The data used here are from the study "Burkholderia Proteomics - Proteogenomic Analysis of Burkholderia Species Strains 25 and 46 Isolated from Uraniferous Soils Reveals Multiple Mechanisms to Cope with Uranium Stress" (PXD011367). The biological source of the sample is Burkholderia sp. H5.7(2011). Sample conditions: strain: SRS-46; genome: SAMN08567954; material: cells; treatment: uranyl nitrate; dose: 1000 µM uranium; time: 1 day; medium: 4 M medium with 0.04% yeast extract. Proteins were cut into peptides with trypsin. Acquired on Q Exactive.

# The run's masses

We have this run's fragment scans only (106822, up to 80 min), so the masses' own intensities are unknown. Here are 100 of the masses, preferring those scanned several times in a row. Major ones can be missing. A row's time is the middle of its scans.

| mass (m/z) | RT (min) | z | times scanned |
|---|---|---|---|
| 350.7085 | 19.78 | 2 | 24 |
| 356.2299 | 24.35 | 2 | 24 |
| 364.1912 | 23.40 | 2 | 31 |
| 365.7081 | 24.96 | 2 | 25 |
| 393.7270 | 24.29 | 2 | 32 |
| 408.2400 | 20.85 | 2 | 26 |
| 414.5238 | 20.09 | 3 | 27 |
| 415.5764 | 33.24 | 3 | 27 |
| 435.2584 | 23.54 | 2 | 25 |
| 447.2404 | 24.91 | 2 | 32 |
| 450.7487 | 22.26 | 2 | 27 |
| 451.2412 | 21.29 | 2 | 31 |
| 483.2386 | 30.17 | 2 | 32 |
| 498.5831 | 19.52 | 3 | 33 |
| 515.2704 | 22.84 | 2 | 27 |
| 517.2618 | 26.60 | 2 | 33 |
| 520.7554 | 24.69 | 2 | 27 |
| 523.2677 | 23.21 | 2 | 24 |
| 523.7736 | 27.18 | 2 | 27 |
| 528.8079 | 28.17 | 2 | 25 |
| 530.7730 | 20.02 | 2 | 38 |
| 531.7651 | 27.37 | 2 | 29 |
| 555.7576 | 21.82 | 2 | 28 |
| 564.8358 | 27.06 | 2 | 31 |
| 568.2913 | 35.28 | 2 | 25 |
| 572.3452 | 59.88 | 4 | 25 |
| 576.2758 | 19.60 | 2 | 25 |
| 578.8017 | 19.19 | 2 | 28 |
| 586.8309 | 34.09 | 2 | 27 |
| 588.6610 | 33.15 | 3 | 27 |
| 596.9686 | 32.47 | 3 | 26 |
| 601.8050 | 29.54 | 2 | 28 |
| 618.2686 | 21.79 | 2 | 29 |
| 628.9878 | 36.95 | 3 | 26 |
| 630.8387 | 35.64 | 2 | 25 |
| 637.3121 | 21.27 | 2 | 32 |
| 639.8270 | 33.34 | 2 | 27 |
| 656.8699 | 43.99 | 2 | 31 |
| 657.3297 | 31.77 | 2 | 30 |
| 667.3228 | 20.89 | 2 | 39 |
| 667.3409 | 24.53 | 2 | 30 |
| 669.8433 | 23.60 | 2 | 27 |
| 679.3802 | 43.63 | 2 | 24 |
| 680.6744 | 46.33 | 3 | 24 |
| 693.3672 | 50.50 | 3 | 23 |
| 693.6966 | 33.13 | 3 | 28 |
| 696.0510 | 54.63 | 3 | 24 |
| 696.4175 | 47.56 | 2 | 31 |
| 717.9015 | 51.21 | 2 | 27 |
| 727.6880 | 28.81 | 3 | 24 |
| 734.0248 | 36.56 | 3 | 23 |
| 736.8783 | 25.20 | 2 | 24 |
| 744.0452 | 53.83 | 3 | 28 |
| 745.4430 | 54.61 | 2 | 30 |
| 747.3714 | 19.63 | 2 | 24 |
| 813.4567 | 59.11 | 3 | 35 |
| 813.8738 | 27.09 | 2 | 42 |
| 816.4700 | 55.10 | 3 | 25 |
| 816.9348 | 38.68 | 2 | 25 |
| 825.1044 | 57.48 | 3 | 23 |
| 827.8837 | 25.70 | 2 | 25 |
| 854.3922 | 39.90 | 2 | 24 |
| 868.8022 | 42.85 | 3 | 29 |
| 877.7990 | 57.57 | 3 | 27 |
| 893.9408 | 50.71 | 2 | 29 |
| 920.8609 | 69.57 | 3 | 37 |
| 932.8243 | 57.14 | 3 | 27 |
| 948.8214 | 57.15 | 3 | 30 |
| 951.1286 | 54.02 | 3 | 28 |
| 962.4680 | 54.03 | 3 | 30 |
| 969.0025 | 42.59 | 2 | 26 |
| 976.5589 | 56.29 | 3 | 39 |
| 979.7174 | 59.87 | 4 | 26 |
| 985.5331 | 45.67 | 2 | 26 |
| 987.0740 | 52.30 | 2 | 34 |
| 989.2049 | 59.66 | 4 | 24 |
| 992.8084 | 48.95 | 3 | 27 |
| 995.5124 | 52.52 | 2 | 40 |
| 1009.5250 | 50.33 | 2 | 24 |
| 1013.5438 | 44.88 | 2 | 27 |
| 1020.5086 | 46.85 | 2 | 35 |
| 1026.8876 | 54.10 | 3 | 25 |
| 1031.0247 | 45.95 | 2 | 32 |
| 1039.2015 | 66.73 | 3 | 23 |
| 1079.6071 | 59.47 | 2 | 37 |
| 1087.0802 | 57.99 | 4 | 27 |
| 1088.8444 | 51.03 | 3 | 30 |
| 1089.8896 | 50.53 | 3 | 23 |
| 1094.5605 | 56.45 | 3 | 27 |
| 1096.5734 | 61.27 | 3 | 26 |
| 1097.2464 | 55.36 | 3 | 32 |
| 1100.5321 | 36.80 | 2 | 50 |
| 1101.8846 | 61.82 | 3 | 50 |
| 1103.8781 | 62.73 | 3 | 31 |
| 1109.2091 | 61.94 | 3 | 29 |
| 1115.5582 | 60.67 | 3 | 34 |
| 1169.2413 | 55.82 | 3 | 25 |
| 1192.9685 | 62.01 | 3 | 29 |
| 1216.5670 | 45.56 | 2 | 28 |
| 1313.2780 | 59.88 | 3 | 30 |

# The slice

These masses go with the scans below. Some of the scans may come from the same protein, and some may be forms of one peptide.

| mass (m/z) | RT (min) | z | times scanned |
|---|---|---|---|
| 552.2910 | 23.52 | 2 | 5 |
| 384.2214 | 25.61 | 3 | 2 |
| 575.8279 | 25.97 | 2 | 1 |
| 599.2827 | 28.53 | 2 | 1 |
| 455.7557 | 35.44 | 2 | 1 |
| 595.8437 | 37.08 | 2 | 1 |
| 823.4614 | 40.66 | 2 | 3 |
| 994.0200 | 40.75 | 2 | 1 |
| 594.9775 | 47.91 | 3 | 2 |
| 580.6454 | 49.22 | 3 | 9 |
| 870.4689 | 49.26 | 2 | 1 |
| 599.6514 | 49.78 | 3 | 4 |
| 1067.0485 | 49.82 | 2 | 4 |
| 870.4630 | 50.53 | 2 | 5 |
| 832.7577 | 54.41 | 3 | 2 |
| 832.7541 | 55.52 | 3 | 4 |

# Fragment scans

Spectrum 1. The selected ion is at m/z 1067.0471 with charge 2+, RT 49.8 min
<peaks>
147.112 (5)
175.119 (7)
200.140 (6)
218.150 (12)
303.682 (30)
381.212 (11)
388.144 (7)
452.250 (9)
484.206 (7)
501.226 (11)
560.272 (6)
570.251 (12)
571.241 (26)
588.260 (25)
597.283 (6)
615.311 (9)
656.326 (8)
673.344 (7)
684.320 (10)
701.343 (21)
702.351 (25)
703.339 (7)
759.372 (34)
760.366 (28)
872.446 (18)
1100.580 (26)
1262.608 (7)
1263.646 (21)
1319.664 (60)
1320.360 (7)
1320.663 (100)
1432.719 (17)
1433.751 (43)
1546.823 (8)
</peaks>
Ion assignments: 147.112: y1+, 218.150: y2+, 381.212: y3+, 452.250: y4+, 615.311: y5+, 702.351: y6+, 759.372: y7+, 872.446: y8+, 1319.664: y12+, 588.260: b6+, 701.343: b7+, 200.140: y2-H2O+, 570.251: b6-H2O+, 571.241: b6-NH3+, 684.320: b7-NH3+, 388.144: SGEN internal
Candidate: ISSGENLIGYNIIGSYAYAK
How sure: firm, 99%
Protein: Iron ABC transporter substrate-binding protein (VL15_10385, A0A0J5X9J0, Burkholderia cepacia)

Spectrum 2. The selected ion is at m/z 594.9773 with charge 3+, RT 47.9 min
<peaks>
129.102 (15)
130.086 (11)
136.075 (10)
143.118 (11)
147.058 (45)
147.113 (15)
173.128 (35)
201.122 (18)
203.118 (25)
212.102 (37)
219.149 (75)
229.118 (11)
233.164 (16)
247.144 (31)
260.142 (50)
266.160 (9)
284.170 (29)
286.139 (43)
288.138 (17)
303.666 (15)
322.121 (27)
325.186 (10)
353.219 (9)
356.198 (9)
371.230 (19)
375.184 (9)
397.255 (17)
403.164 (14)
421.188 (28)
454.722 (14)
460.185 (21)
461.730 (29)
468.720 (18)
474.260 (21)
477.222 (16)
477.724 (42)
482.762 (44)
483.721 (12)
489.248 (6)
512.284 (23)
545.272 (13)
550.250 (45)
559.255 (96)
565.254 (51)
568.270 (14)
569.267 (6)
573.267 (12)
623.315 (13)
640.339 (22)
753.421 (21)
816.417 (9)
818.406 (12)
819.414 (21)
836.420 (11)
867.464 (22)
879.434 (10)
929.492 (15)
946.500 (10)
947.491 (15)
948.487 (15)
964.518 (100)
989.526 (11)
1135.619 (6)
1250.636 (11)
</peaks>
Ion assignments: 147.113: y1+, 284.170: y2+, 397.255: y3+, 512.284: y4+, 640.339: y5+, 753.421: y6+, 867.464: y7+, 964.518: y8+, 482.762: y8++, 421.188: b3+, 819.414: b7+, 129.102: y1-H2O+, 130.086: y1-NH3+, 266.160: y2-H2O+, 623.315: y5-NH3+, 946.500: y8-H2O+, 947.491: y8-NH3+, 286.139: LDG internal, 325.186: LPN internal, 568.270: PNLQD internal, 948.487: y8-NH3+ isotope
Candidate: [Carbamyl]-VFMLDGLPNLQDLHK
How sure: tentative, 60%
Other possibilities: something else (tentative, 40%)
Protein: Bacterioferritin (VL15_23570, A0A0J5ZLG9, Burkholderia cepacia), if the peptide is right

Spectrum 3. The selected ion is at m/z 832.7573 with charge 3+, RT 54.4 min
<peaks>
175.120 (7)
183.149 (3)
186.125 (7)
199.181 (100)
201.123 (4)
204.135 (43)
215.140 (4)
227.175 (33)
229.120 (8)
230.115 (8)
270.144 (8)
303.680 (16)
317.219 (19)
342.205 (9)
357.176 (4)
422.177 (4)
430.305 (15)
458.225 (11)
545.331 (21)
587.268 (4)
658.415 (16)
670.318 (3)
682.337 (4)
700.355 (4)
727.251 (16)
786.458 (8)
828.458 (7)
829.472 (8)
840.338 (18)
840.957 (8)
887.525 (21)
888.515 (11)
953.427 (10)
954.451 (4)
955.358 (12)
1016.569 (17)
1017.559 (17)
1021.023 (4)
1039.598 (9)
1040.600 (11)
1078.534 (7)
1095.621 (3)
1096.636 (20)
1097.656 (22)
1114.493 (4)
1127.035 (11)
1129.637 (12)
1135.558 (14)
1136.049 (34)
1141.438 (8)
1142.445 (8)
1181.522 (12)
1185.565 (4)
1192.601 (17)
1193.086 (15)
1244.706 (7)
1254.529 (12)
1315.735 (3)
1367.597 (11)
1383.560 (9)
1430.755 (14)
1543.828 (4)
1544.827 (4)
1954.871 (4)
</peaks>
Ion assignments: 204.135: y2+, 317.219: y3+, 430.305: y4+, 545.331: y5+, 658.415: y6+, 786.458: y7+, 887.525: y8+, 1016.569: y9+, 1129.637: y10+, 1315.735: y11+, 1430.755: y12+, 1543.828: y13+, 840.957: y14++, 1135.558: y19++, 227.175: b2+, 342.205: b3+, 953.427: b8+, 1181.522: b10+, 1367.597: b11+, 186.125: y2-H2O+, 1127.035: y19-NH3++, 199.181: a2+, 201.123: LD-CO internal, 229.120: LD internal, 230.115: TQ internal, 357.176: QID internal, 458.225: TQID internal, 1544.827: y13+ isotope
Candidate: ILDDTEEHIDWLETQIDLIGK
How sure: firm, 99%
Protein: Bacterioferritin (VL15_23570, A0A0J5ZLG9, Burkholderia cepacia)

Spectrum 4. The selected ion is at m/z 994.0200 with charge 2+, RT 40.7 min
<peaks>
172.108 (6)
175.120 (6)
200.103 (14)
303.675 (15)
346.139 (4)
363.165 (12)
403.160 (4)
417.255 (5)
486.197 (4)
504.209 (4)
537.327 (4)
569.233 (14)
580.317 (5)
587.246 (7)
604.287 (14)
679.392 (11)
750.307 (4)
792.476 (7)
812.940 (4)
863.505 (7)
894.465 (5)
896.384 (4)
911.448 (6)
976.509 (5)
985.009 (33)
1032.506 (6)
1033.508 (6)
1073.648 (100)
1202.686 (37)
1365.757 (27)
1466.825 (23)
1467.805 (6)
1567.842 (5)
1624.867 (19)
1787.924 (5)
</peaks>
Ion assignments: none
Candidate: unassigned

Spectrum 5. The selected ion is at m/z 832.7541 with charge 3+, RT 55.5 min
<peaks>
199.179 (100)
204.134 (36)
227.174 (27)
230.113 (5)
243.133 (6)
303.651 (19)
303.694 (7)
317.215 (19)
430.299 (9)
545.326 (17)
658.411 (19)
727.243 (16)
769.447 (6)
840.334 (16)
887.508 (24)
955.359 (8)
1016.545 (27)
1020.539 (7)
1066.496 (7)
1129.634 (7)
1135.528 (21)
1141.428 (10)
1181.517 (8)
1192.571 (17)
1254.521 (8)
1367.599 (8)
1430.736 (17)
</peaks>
Same precursor as scan 3. Recurring here: that scan's y2+, y3+, y4+, y5+, y6+, y8+, y10+ and y12+.
Ion assignments: 204.134: y2+, 317.215: y3+, 430.299: y4+, 545.326: y5+, 658.411: y6+, 887.508: y8+, 1016.545: y9+, 1129.634: y10+, 1430.736: y12+, 1135.528: y19++, 227.174: b2+, 1066.496: b9+, 1181.517: b10+, 1367.599: b11+, 769.447: y7-NH3+, 199.179: a2+, 230.113: TQ internal, 243.133: LE internal
Candidate: ILDDTEEHIDWLETQIDLIGK
How sure: firm, 99%
Protein: Bacterioferritin (VL15_23570, A0A0J5ZLG9, Burkholderia cepacia)

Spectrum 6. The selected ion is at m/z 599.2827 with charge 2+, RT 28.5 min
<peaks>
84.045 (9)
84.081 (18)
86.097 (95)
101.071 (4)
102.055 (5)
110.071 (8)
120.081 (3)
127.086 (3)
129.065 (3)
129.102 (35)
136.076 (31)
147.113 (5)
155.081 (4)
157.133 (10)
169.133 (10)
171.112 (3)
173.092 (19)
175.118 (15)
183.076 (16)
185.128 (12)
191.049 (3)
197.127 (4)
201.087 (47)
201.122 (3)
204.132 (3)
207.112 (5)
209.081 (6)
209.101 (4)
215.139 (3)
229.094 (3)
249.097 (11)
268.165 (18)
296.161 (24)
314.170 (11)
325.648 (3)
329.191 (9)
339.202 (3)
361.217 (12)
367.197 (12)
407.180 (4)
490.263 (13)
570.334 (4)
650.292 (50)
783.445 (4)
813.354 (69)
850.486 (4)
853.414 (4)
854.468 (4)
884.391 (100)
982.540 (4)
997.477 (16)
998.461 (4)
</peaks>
Ion assignments: 175.118: y1+, 361.217: y3+, 490.263: y4+, 650.292: y5+, 325.648: y5++, 813.354: y6+, 407.180: y6++, 884.391: y7+, 997.477: y8+, 201.087: b2+, 314.170: b3+, 183.076: b2-H2O+, 296.161: b3-H2O+, 367.197: b4-H2O+, 102.055: a1+, 173.092: a2+, 157.133: AI-CO internal, 185.128: AI internal, 84.045: E-H2O immonium, 86.097: L/I immonium, 136.076: Y immonium
Candidate: EAIAYC[Carbamidomethyl]ESVR
How sure: firm, 99%
Protein: Bacterioferritin (VL15_23570, A0A0J5ZLG9, Burkholderia cepacia)
Probably mixed in: TNGAANVQLPGR, charge 2, m/z 599.32; its peaks: 329.191: y3+, 570.334: y5+, 783.445: y7+, 982.540: y10+

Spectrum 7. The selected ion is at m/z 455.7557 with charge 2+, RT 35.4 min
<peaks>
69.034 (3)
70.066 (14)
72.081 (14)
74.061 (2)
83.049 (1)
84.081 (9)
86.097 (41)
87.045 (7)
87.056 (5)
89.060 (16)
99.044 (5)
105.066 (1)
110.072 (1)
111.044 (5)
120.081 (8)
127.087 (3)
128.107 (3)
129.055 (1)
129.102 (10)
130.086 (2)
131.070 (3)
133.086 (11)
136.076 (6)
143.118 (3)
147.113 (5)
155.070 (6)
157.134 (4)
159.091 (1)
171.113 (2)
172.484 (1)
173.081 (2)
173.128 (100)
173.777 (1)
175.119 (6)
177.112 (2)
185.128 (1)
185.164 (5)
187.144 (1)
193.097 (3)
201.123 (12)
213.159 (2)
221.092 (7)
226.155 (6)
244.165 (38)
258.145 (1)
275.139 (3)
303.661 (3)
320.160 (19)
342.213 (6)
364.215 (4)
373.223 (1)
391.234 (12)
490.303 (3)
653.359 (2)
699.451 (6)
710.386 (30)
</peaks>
Ion assignments: 147.113: y1+, 244.165: y2+, 391.234: y3+, 490.303: y4+, 653.359: y5+, 710.386: y6+, 201.123: b2+, 258.145: b3+, 129.102: y1-H2O+, 130.086: y1-NH3+, 226.155: y2-H2O+, 373.223: y3-H2O+, 173.128: a2+, 143.118: IG-CO internal, 171.113: IG internal, 193.097: GY-CO internal, 221.092: GY internal, 320.160: GYV internal, 70.066: P immonium, 72.081: V immonium, 84.081: K-NH3 immonium, 86.097: L/I immonium, 120.081: F immonium, 136.076: Y immonium
Candidate: SIGYVFPK
How sure: firm, 99%
Protein: Iron ABC transporter substrate-binding protein (VL15_10385, A0A0J5X9J0, Burkholderia cepacia)

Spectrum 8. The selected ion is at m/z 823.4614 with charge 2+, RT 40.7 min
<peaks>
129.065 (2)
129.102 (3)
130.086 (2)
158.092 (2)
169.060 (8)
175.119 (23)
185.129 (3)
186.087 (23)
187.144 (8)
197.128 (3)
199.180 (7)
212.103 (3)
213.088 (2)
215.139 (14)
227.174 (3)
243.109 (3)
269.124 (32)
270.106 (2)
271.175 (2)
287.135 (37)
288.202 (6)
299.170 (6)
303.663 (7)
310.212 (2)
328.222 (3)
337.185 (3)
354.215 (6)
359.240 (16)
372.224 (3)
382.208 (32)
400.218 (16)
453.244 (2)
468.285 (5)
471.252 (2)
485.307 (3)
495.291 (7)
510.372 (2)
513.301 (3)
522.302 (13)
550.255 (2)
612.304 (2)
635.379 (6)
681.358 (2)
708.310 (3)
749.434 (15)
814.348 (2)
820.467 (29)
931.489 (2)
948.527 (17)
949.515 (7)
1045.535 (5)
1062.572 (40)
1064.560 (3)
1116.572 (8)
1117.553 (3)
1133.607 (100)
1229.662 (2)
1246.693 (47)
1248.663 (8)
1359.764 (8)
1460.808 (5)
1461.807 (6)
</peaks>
Ion assignments: 175.119: y1+, 288.202: y2+, 359.240: y3+, 522.302: y4+, 635.379: y5+, 749.434: y6+, 820.467: y7+, 948.527: y8+, 1062.572: y9+, 1133.607: y10+, 1246.693: y11+, 1359.764: y12+, 1460.808: y13+, 186.087: b2+, 287.135: b3+, 400.218: b4+, 513.301: b5+, 271.175: y2-NH3+, 931.489: y8-NH3+, 1045.535: y9-NH3+, 1116.572: y10-NH3+, 1229.662: y11-NH3+, 169.060: b2-NH3+, 269.124: b3-H2O+, 270.106: b3-NH3+, 382.208: b4-H2O+, 495.291: b5-H2O+, 681.358: b7-NH3+, 158.092: a2+, 372.224: a4+, 485.307: a5+, 185.129: IA internal, 187.144: TL-CO internal, 197.128: TL-H2O internal, 199.180: LI-CO internal, 215.139: TL internal, 227.174: LI internal, 243.109: NQ internal, 299.170: IAN internal, 310.212: TLI-H2O internal, 328.222: TLI internal, 1461.807: y13+ isotope
Candidate: GQTLIANQANLYAIR
How sure: tentative, 50%
Other possibilities: GQTIIANQANLYAIR (tentative, 50%)
I/L variants: identical fragment masses.
Protein: Iron ABC transporter substrate-binding protein (VL15_10385, A0A0J5X9J0, Burkholderia cepacia)

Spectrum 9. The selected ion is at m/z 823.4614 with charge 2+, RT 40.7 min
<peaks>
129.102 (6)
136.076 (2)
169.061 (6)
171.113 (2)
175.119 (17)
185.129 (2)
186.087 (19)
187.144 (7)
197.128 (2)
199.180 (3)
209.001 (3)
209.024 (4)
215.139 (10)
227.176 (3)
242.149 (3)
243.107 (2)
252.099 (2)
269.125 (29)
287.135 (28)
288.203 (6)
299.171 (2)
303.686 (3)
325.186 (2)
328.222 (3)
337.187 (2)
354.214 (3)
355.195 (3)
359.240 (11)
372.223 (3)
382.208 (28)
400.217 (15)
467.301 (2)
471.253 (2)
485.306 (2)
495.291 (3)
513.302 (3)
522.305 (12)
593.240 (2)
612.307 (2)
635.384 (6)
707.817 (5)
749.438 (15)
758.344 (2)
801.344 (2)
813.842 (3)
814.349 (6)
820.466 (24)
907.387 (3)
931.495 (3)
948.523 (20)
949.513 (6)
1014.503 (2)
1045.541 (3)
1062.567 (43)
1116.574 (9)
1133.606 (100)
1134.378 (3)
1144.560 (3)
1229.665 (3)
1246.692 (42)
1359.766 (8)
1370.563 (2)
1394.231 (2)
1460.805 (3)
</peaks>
Ion assignments: 175.119: y1+, 288.203: y2+, 359.240: y3+, 522.305: y4+, 635.384: y5+, 749.438: y6+, 820.466: y7+, 948.523: y8+, 1062.567: y9+, 1133.606: y10+, 1246.692: y11+, 1359.766: y12+, 1460.805: y13+, 186.087: b2+, 287.135: b3+, 400.217: b4+, 513.302: b5+, 931.495: y8-NH3+, 1045.541: y9-NH3+, 1116.574: y10-NH3+, 1229.665: y11-NH3+, 169.061: b2-NH3+, 269.125: b3-H2O+, 382.208: b4-H2O+, 495.291: b5-H2O+, 372.223: a4+, 485.306: a5+, 185.129: IA internal, 187.144: TL-CO internal, 197.128: TL-H2O internal, 199.180: LI-CO internal, 215.139: TL internal, 227.176: LI internal, 243.107: NQ internal, 299.171: IAN internal, 328.222: TLI internal, 136.076: Y immonium
Candidate: GQTLIANQANLYAIR
How sure: tentative, 50%
Other possibilities: GQTIIANQANLYAIR (tentative, 50%)
I/L variants: identical fragment masses.
Protein: Iron ABC transporter substrate-binding protein (VL15_10385, A0A0J5X9J0, Burkholderia cepacia)

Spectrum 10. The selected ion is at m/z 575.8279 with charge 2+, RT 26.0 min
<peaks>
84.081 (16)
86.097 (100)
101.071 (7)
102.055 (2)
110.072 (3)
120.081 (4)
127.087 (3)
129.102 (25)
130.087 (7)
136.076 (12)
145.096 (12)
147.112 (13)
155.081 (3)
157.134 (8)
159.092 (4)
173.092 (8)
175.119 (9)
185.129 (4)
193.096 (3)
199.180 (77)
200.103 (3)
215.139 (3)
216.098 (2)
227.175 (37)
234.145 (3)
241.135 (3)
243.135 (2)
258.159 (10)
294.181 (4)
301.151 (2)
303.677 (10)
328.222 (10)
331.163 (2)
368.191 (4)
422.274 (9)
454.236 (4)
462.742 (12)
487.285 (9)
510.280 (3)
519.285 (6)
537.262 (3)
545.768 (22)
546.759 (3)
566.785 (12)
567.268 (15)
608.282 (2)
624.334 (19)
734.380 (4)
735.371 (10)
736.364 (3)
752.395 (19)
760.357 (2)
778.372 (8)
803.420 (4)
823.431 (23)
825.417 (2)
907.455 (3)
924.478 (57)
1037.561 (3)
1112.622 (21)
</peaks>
Ion assignments: 147.112: y1+, 294.181: y2+, 422.274: y3+, 823.431: y7+, 924.478: y8+, 462.742: y8++, 1037.561: y9+, 519.285: y9++, 227.175: b2+, 328.222: b3+, 129.102: y1-H2O+, 130.087: y1-NH3+, 907.455: y8-NH3+, 510.280: y9-H2O++, 199.180: a2+, 215.139: LT internal, 301.151: GDK internal, 331.163: TTQ internal, 84.081: K-NH3 immonium, 86.097: L/I immonium, 101.071: Q immonium, 120.081: F immonium
Candidate: LLTTQGDKFK
How sure: firm, 99%
Protein: Iron ABC transporter substrate-binding protein (VL15_10385, A0A0J5X9J0, Burkholderia cepacia)

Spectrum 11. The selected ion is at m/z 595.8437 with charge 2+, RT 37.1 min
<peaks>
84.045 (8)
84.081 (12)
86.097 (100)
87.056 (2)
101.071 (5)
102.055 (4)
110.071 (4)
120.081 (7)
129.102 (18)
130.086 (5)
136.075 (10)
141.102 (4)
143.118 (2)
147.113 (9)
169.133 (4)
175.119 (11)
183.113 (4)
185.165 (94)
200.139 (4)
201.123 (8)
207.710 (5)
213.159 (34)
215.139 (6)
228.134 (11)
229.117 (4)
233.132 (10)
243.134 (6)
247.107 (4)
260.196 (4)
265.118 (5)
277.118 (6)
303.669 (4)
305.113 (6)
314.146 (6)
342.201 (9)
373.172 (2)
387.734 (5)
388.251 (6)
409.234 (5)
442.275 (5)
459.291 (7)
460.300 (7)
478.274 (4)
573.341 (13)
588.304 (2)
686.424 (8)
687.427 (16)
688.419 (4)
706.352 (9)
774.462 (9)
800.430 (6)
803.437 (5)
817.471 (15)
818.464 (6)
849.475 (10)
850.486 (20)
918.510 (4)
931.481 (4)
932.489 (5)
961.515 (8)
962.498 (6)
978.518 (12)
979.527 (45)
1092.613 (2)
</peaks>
Ion assignments: 147.113: y1+, 260.196: y2+, 388.251: y3+, 459.291: y4+, 573.341: y5+, 686.424: y6+, 849.475: y7+, 978.518: y8+, 213.159: b2+, 342.201: b3+, 803.437: b7+, 931.481: b8+, 129.102: y1-H2O+, 130.086: y1-NH3+, 442.275: y4-NH3+, 961.515: y8-NH3+, 185.165: a2+, 200.139: LN-CO internal, 215.139: IE-CO internal, 228.134: LN internal, 243.134: IE internal, 314.146: NAQ internal, 84.045: E-H2O immonium, 84.081: K-NH3 immonium, 86.097: L/I immonium, 87.056: N immonium, 101.071: Q immonium, 102.055: E immonium, 136.075: Y immonium, 932.489: b8+ isotope
Candidate: VIEYLNAQLK
How sure: firm, 99%
Protein: Bacterioferritin (VL15_23570, A0A0J5ZLG9, Burkholderia cepacia)

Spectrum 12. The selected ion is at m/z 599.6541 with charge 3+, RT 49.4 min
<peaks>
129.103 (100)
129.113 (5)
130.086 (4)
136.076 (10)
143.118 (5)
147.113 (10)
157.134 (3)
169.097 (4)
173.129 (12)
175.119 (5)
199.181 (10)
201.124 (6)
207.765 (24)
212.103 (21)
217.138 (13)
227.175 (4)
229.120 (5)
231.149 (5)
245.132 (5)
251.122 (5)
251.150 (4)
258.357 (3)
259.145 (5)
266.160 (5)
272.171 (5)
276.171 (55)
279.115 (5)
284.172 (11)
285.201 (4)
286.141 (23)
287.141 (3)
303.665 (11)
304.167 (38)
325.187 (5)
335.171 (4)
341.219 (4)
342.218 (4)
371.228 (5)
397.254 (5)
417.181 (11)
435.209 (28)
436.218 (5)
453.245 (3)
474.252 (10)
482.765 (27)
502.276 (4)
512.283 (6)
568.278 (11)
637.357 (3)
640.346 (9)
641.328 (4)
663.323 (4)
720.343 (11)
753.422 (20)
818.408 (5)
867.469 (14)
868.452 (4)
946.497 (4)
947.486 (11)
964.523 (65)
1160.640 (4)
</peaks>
Ion assignments: 147.113: y1+, 284.172: y2+, 397.254: y3+, 512.283: y4+, 640.346: y5+, 753.422: y6+, 867.469: y7+, 964.523: y8+, 482.765: y8++, 304.167: b2+, 435.209: b3+, 663.323: b5+, 720.343: b6+, 130.086: y1-NH3+, 266.160: y2-H2O+, 947.486: y8-NH3+, 474.252: y8-NH3++, 129.103: a1+, 276.171: a2+, 201.124: LD-CO internal, 212.103: PN internal, 217.138: ML-CO internal, 229.120: LD internal, 245.132: ML internal, 251.122: FM-CO internal, 251.150: LH internal, 279.115: FM internal, 286.141: LDG internal, 325.187: LPN internal, 417.181: MLDG internal, 453.245: PNLQ internal, 568.278: PNLQD internal
Candidate: [Carbamidomethyl]-VFMLDGLPNLQDLHK
How sure: fair, 75%
Other possibilities: something else (speculative, 25%)
Protein: Bacterioferritin (VL15_23570, A0A0J5ZLG9, Burkholderia cepacia), if the peptide is right

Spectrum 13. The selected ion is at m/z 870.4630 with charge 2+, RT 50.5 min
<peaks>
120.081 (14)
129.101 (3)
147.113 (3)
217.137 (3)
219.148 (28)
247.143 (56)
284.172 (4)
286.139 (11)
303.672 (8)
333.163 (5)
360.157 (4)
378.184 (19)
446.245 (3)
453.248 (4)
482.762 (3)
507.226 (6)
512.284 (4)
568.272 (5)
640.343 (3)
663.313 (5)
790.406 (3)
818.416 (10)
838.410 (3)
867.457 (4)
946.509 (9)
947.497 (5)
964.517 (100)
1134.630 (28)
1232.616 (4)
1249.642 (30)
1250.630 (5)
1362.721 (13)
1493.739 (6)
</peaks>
Ion assignments: 147.113: y1+, 284.172: y2+, 512.284: y4+, 640.343: y5+, 867.457: y7+, 964.517: y8+, 482.762: y8++, 1134.630: y10+, 1249.642: y11+, 1362.721: y12+, 247.143: b2+, 378.184: b3+, 663.313: b6+, 129.101: y1-H2O+, 946.509: y8-H2O+, 947.497: y8-NH3+, 1232.616: y11-NH3+, 219.148: a2+, 286.139: LDG internal, 360.157: MLD internal, 453.248: PNLQ internal, 507.226: FMLD internal, 568.272: PNLQD internal, 120.081: F immonium
Candidate: VFMLDGLPNLQDLHK
How sure: firm, 99%
Protein: Bacterioferritin (VL15_23570, A0A0J5ZLG9, Burkholderia cepacia)

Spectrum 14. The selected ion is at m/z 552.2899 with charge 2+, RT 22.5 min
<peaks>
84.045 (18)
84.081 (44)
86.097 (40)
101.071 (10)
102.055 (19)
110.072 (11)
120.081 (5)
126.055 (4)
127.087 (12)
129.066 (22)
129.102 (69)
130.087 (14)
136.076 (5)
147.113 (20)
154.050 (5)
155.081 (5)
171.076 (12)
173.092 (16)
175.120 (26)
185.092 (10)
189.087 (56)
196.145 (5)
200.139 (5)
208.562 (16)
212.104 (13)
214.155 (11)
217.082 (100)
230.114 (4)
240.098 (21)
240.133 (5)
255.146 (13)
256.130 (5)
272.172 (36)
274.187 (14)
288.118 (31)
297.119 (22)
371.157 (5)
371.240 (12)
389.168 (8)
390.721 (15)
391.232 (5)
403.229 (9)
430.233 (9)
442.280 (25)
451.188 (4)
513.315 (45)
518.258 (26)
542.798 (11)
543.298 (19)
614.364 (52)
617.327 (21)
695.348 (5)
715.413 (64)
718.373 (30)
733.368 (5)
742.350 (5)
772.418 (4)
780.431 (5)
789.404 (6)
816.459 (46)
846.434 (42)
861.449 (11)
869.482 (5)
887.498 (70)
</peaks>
Ion assignments: 175.120: y1+, 272.172: y2+, 371.240: y3+, 442.280: y4+, 513.315: y5+, 614.364: y6+, 715.413: y7+, 816.459: y8+, 887.498: y9+, 217.082: b2+, 288.118: b3+, 389.168: b4+, 255.146: y2-NH3+, 869.482: y9-H2O+, 371.157: b4-H2O+, 189.087: a2+, 155.081: AT-H2O internal, 173.092: AT internal, 84.045: E-H2O immonium, 102.055: E immonium
Candidate: SEATTTAAVPR
How sure: firm, 99%
Protein: Ribosomal RNA small subunit methyltransferase E (WK53_14515, A0AAW3N9G6, Burkholderia ubonensis)

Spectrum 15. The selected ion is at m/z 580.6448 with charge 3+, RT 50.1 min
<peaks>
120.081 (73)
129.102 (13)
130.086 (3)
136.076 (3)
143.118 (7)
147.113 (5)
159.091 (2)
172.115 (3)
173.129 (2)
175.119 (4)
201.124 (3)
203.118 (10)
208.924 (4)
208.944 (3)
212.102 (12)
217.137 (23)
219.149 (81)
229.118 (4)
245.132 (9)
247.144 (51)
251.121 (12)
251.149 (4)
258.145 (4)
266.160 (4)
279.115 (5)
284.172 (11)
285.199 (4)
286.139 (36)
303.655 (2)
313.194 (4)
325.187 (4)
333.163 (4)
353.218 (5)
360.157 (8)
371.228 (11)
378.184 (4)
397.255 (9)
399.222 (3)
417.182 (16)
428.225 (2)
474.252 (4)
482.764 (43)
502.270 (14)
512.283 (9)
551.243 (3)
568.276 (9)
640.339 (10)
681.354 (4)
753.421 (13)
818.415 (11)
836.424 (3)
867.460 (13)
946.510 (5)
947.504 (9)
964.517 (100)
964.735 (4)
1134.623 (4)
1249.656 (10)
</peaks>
The same neutral mass as scan 13, at another charge and at about the same time. Recurring here: that scan's y2+, y4+, y5+, y7+, y8+, y8++, y10+ and y11+.
Ion assignments: 147.113: y1+, 284.172: y2+, 397.255: y3+, 512.283: y4+, 640.339: y5+, 753.421: y6+, 867.460: y7+, 964.517: y8+, 482.764: y8++, 1134.623: y10+, 1249.656: y11+, 247.144: b2+, 378.184: b3+, 129.102: y1-H2O+, 130.086: y1-NH3+, 266.160: y2-H2O+, 946.510: y8-H2O+, 947.504: y8-NH3+, 474.252: y8-NH3++, 219.149: a2+, 201.124: LD-CO internal, 212.102: PN internal, 217.137: ML-CO internal, 229.118: LD internal, 245.132: ML internal, 251.121: FM-CO internal, 251.149: LH internal, 279.115: FM internal, 286.139: LDG internal, 325.187: LPN internal, 360.157: MLD internal, 399.222: LDGL internal, 417.182: MLDG internal, 568.276: PNLQD internal, 681.354: PNLQDL internal, 120.081: F immonium
Candidate: VFMLDGLPNLQDLHK
How sure: firm, 99%
Protein: Bacterioferritin (VL15_23570, A0A0J5ZLG9, Burkholderia cepacia)

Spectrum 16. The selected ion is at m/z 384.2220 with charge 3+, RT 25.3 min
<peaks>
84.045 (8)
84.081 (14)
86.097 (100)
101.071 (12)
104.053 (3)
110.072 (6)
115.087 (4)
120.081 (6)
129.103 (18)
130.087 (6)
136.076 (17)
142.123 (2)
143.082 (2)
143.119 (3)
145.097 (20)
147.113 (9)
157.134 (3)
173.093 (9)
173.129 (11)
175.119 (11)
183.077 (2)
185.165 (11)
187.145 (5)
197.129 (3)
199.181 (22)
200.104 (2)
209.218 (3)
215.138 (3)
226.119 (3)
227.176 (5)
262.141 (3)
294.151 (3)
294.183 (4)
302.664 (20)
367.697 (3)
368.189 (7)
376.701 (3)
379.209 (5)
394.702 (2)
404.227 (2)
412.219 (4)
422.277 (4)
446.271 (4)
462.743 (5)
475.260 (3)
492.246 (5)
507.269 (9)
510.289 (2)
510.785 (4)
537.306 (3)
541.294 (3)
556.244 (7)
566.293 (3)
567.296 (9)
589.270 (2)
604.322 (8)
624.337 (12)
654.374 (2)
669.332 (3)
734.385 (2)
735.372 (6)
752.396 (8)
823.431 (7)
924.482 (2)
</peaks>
The same neutral mass as scan 10, at another charge. The peaks in common include that scan's b2+, y1+, y2+, y3+, y7+, y8+ and y8++.
Ion assignments: 147.113: y1+, 294.183: y2+, 422.277: y3+, 537.306: y4+, 823.431: y7+, 412.219: y7++, 924.482: y8+, 462.743: y8++, 227.176: b2+, 129.103: y1-H2O+, 130.087: y1-NH3+, 199.181: a2+, 84.045: Q-NH3 immonium, 84.081: K-NH3 immonium, 86.097: L/I immonium, 101.071: Q immonium, 120.081: F immonium
Candidate: LLTTQGDKFK
How sure: firm, 99%
Protein: Iron ABC transporter substrate-binding protein (VL15_10385, A0A0J5X9J0, Burkholderia cepacia)

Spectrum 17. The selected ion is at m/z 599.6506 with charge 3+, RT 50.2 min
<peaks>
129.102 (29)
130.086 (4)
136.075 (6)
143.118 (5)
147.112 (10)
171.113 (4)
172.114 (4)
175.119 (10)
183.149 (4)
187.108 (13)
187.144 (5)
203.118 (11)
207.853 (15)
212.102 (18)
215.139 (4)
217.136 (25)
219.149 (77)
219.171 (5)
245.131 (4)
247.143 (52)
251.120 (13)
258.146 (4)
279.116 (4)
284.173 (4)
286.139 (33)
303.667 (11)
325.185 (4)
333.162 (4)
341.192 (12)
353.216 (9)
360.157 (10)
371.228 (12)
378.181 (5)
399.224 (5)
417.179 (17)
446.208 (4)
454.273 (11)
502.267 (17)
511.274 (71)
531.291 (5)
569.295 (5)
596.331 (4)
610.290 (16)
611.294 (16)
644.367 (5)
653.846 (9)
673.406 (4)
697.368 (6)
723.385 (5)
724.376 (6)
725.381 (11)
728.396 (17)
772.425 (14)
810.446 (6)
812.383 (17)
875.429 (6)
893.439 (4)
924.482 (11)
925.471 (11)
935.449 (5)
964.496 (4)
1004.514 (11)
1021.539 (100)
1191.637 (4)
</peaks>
Against scan 15, the neutral mass is about 57.02 Da heavier. Shared peaks include scan 15's b2+, b3+ and y1+. Moved by the same mass: scan 15's y2+ to 341.192, y3+ to 454.273, y4+ to 569.295, y5+ to 697.368, y6+ to 810.446.
Ion assignments: 147.112: y1+, 341.192: y2+, 454.273: y3+, 569.295: y4+, 697.368: y5+, 810.446: y6+, 924.482: y7+, 1021.539: y8+, 511.274: y8++, 1191.637: y10+, 596.331: y10++, 653.846: y11++, 247.143: b2+, 378.181: b3+, 129.102: y1-H2O+, 130.086: y1-NH3+, 1004.514: y8-NH3+, 502.267: y8-H2O++, 219.149: a2+, 143.118: GL-CO internal, 171.113: GL internal, 212.102: PN internal, 217.136: ML-CO internal, 245.131: ML internal, 251.120: FM-CO internal, 279.116: FM internal, 286.139: LDG internal, 325.185: LPN internal, 360.157: MLD internal, 399.224: LDGL internal, 417.179: MLDG internal
Candidate: VFMLDGLPNLQDLH[Carbamidomethyl]K
How sure: fair, 75%
Other possibilities: something else (speculative, 25%)
Protein: Bacterioferritin (VL15_23570, A0A0J5ZLG9, Burkholderia cepacia), if the peptide is right

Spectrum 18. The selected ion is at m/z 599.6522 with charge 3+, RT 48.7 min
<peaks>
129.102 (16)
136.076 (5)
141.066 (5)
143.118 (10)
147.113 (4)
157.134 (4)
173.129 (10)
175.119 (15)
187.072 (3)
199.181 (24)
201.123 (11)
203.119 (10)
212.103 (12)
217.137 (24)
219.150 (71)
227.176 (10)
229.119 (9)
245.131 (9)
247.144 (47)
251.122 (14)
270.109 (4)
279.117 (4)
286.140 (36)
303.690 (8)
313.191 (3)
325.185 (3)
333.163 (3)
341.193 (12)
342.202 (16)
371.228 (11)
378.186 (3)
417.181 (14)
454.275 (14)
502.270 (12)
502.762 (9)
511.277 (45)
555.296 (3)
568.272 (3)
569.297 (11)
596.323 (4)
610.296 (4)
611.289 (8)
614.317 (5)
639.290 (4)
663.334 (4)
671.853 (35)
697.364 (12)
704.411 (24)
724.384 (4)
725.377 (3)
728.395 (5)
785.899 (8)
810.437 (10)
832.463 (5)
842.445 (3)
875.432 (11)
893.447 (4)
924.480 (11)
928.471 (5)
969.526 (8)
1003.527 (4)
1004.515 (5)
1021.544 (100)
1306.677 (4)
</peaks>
Relative to scan 15, the neutral mass is about 57.02 Da heavier. Recurring here: scan 15's b2+, b3+ and y1+. Moved by the same mass: scan 15's y2+ to 341.193, y3+ to 454.275, y4+ to 569.297, y5+ to 697.364, y6+ to 810.437.
Ion assignments: 147.113: y1+, 341.193: y2+, 454.275: y3+, 569.297: y4+, 697.364: y5+, 810.437: y6+, 924.480: y7+, 1021.544: y8+, 511.277: y8++, 596.323: y10++, 1306.677: y11+, 247.144: b2+, 378.186: b3+, 129.102: y1-H2O+, 1003.527: y8-H2O+, 1004.515: y8-NH3+, 502.270: y8-H2O++, 502.762: y8-NH3++, 219.150: a2+, 201.123: LD-CO internal, 212.103: PN internal, 217.137: ML-CO internal, 229.119: LD internal, 245.131: ML internal, 251.122: FM-CO internal, 279.117: FM internal, 286.140: LDG internal, 325.185: LPN internal, 417.181: MLDG internal, 568.272: PNLQD internal
Candidate: VFMLDGLPNLQDLH[Carbamidomethyl]K
How sure: good, 90%
Protein: Bacterioferritin (VL15_23570, A0A0J5ZLG9, Burkholderia cepacia)

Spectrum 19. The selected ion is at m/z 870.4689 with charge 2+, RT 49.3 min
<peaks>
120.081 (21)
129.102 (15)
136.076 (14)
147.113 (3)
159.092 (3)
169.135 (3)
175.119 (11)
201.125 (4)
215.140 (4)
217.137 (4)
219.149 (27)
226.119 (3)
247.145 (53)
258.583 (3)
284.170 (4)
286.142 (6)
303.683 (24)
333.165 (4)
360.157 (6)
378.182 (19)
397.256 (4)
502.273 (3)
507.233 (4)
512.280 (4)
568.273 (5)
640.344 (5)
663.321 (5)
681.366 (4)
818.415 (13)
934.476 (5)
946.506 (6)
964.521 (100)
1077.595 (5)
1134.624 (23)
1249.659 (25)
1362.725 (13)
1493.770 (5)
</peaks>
The same neutral mass as scan 15, at another charge. Recurring here: that scan's y1+, y2+, y3+, y4+, y5+, y8+, y10+ and y11+.
Ion assignments: 147.113: y1+, 284.170: y2+, 397.256: y3+, 512.280: y4+, 640.344: y5+, 964.521: y8+, 1077.595: y9+, 1134.624: y10+, 1249.659: y11+, 1362.725: y12+, 1493.770: y13+, 247.145: b2+, 378.182: b3+, 663.321: b6+, 129.102: y1-H2O+, 946.506: y8-H2O+, 219.149: a2+, 286.142: LDG internal, 360.157: MLD internal, 568.273: PNLQD internal, 120.081: F immonium
Candidate: VFMLDGLPNLQDLHK
How sure: good, 90%
Protein: Bacterioferritin (VL15_23570, A0A0J5ZLG9, Burkholderia cepacia)

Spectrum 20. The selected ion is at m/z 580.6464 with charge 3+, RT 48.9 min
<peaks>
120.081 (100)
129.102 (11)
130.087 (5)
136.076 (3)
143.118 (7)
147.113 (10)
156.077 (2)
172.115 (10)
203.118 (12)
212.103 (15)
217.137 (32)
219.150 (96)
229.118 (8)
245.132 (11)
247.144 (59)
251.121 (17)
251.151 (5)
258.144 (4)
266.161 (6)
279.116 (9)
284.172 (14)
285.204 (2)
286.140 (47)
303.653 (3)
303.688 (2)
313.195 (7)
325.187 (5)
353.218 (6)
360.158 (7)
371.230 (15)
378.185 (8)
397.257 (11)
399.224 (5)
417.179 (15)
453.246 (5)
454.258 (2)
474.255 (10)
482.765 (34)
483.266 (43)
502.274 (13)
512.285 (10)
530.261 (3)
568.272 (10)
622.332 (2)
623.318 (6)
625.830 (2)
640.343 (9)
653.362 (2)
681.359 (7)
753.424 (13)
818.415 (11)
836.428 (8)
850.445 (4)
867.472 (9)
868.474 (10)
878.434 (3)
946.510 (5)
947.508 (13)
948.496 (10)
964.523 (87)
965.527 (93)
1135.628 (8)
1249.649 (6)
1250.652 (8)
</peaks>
The same precursor as scan 15. Recurring here: that scan's y3+, y4+, y5+, y6+, y7+, y8+, y8++ and y11+.
Ion assignments: 147.113: y1+, 284.172: y2+, 397.257: y3+, 512.285: y4+, 640.343: y5+, 753.424: y6+, 867.472: y7+, 964.523: y8+, 482.765: y8++, 1249.649: y11+, 247.144: b2+, 378.185: b3+, 129.102: y1-H2O+, 130.087: y1-NH3+, 266.161: y2-H2O+, 622.332: y5-H2O+, 623.318: y5-NH3+, 850.445: y7-NH3+, 946.510: y8-H2O+, 474.255: y8-NH3++, 219.150: a2+, 212.103: PN internal, 217.137: ML-CO internal, 229.118: LD internal, 245.132: ML internal, 251.121: FM-CO internal, 251.151: LH internal, 279.116: FM internal, 286.140: LDG internal, 325.187: LPN internal, 360.158: MLD internal, 399.224: LDGL internal, 417.179: MLDG internal, 453.246: PNLQ internal, 568.272: PNLQD internal, 681.359: PNLQDL internal, 120.081: F immonium, 868.474: y7+ isotope, 965.527: y8+ isotope, 1250.652: y11+ isotope
Candidate: VFMLDGLPNLQDLHK
How sure: firm, 99%
Protein: Bacterioferritin (VL15_23570, A0A0J5ZLG9, Burkholderia cepacia)

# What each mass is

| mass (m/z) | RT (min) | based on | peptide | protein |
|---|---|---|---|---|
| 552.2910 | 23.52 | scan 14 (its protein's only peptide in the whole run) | SEATTTAAVPR | Ribosomal RNA small subunit methyltransferase E (A0AAW3N9G6) (rests on one peptide) |
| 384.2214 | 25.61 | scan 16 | LLTTQGDKFK | Iron ABC transporter substrate-binding protein (A0A0J5X9J0) |
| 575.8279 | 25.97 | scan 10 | LLTTQGDKFK | Iron ABC transporter substrate-binding protein (A0A0J5X9J0) |
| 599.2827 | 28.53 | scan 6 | EAIAYC[Carbamidomethyl]ESVR | Bacterioferritin (A0A0J5ZLG9) |
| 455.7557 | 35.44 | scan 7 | SIGYVFPK | Iron ABC transporter substrate-binding protein (A0A0J5X9J0) |
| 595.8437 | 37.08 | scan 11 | VIEYLNAQLK | Bacterioferritin (A0A0J5ZLG9) |
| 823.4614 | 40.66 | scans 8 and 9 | GQTLIANQANLYAIR (I or L uncertain) | Iron ABC transporter substrate-binding protein (A0A0J5X9J0) |
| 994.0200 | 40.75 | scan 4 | unknown | - |
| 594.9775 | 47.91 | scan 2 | [Carbamyl]-VFMLDGLPNLQDLHK (uncertain) | Bacterioferritin (A0A0J5ZLG9), if the peptide is right |
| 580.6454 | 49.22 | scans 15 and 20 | VFMLDGLPNLQDLHK | Bacterioferritin (A0A0J5ZLG9) |
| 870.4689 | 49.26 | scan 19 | VFMLDGLPNLQDLHK | Bacterioferritin (A0A0J5ZLG9) |
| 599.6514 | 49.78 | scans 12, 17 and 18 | VFMLDGLPNLQDLH[Carbamidomethyl]K | Bacterioferritin (A0A0J5ZLG9) |
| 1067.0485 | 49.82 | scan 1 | ISSGENLIGYNIIGSYAYAK | Iron ABC transporter substrate-binding protein (A0A0J5X9J0) |
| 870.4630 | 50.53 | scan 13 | VFMLDGLPNLQDLHK | Bacterioferritin (A0A0J5ZLG9) |
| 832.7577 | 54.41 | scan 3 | ILDDTEEHIDWLETQIDLIGK | Bacterioferritin (A0A0J5ZLG9) |
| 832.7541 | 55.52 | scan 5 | ILDDTEEHIDWLETQIDLIGK | Bacterioferritin (A0A0J5ZLG9) |

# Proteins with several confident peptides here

- Scans 1, 7, 8, 9, 10 and 16: 4 peptides of Iron ABC transporter substrate-binding protein (VL15_10385, A0A0J5X9J0, Burkholderia cepacia). These scans cover residues 172-181, 235-254, 260-267 and 301-315 of its 366 residues.
- Scans 3, 5, 6, 11, 13, 15, 18, 19 and 20: 4 peptides of Bacterioferritin (VL15_23570, A0A0J5ZLG9, Burkholderia cepacia). These scans cover residues 7-16, 62-76, 103-112 and 123-143 of its 158 residues. Scans 2, 12 and 17 may belong here too.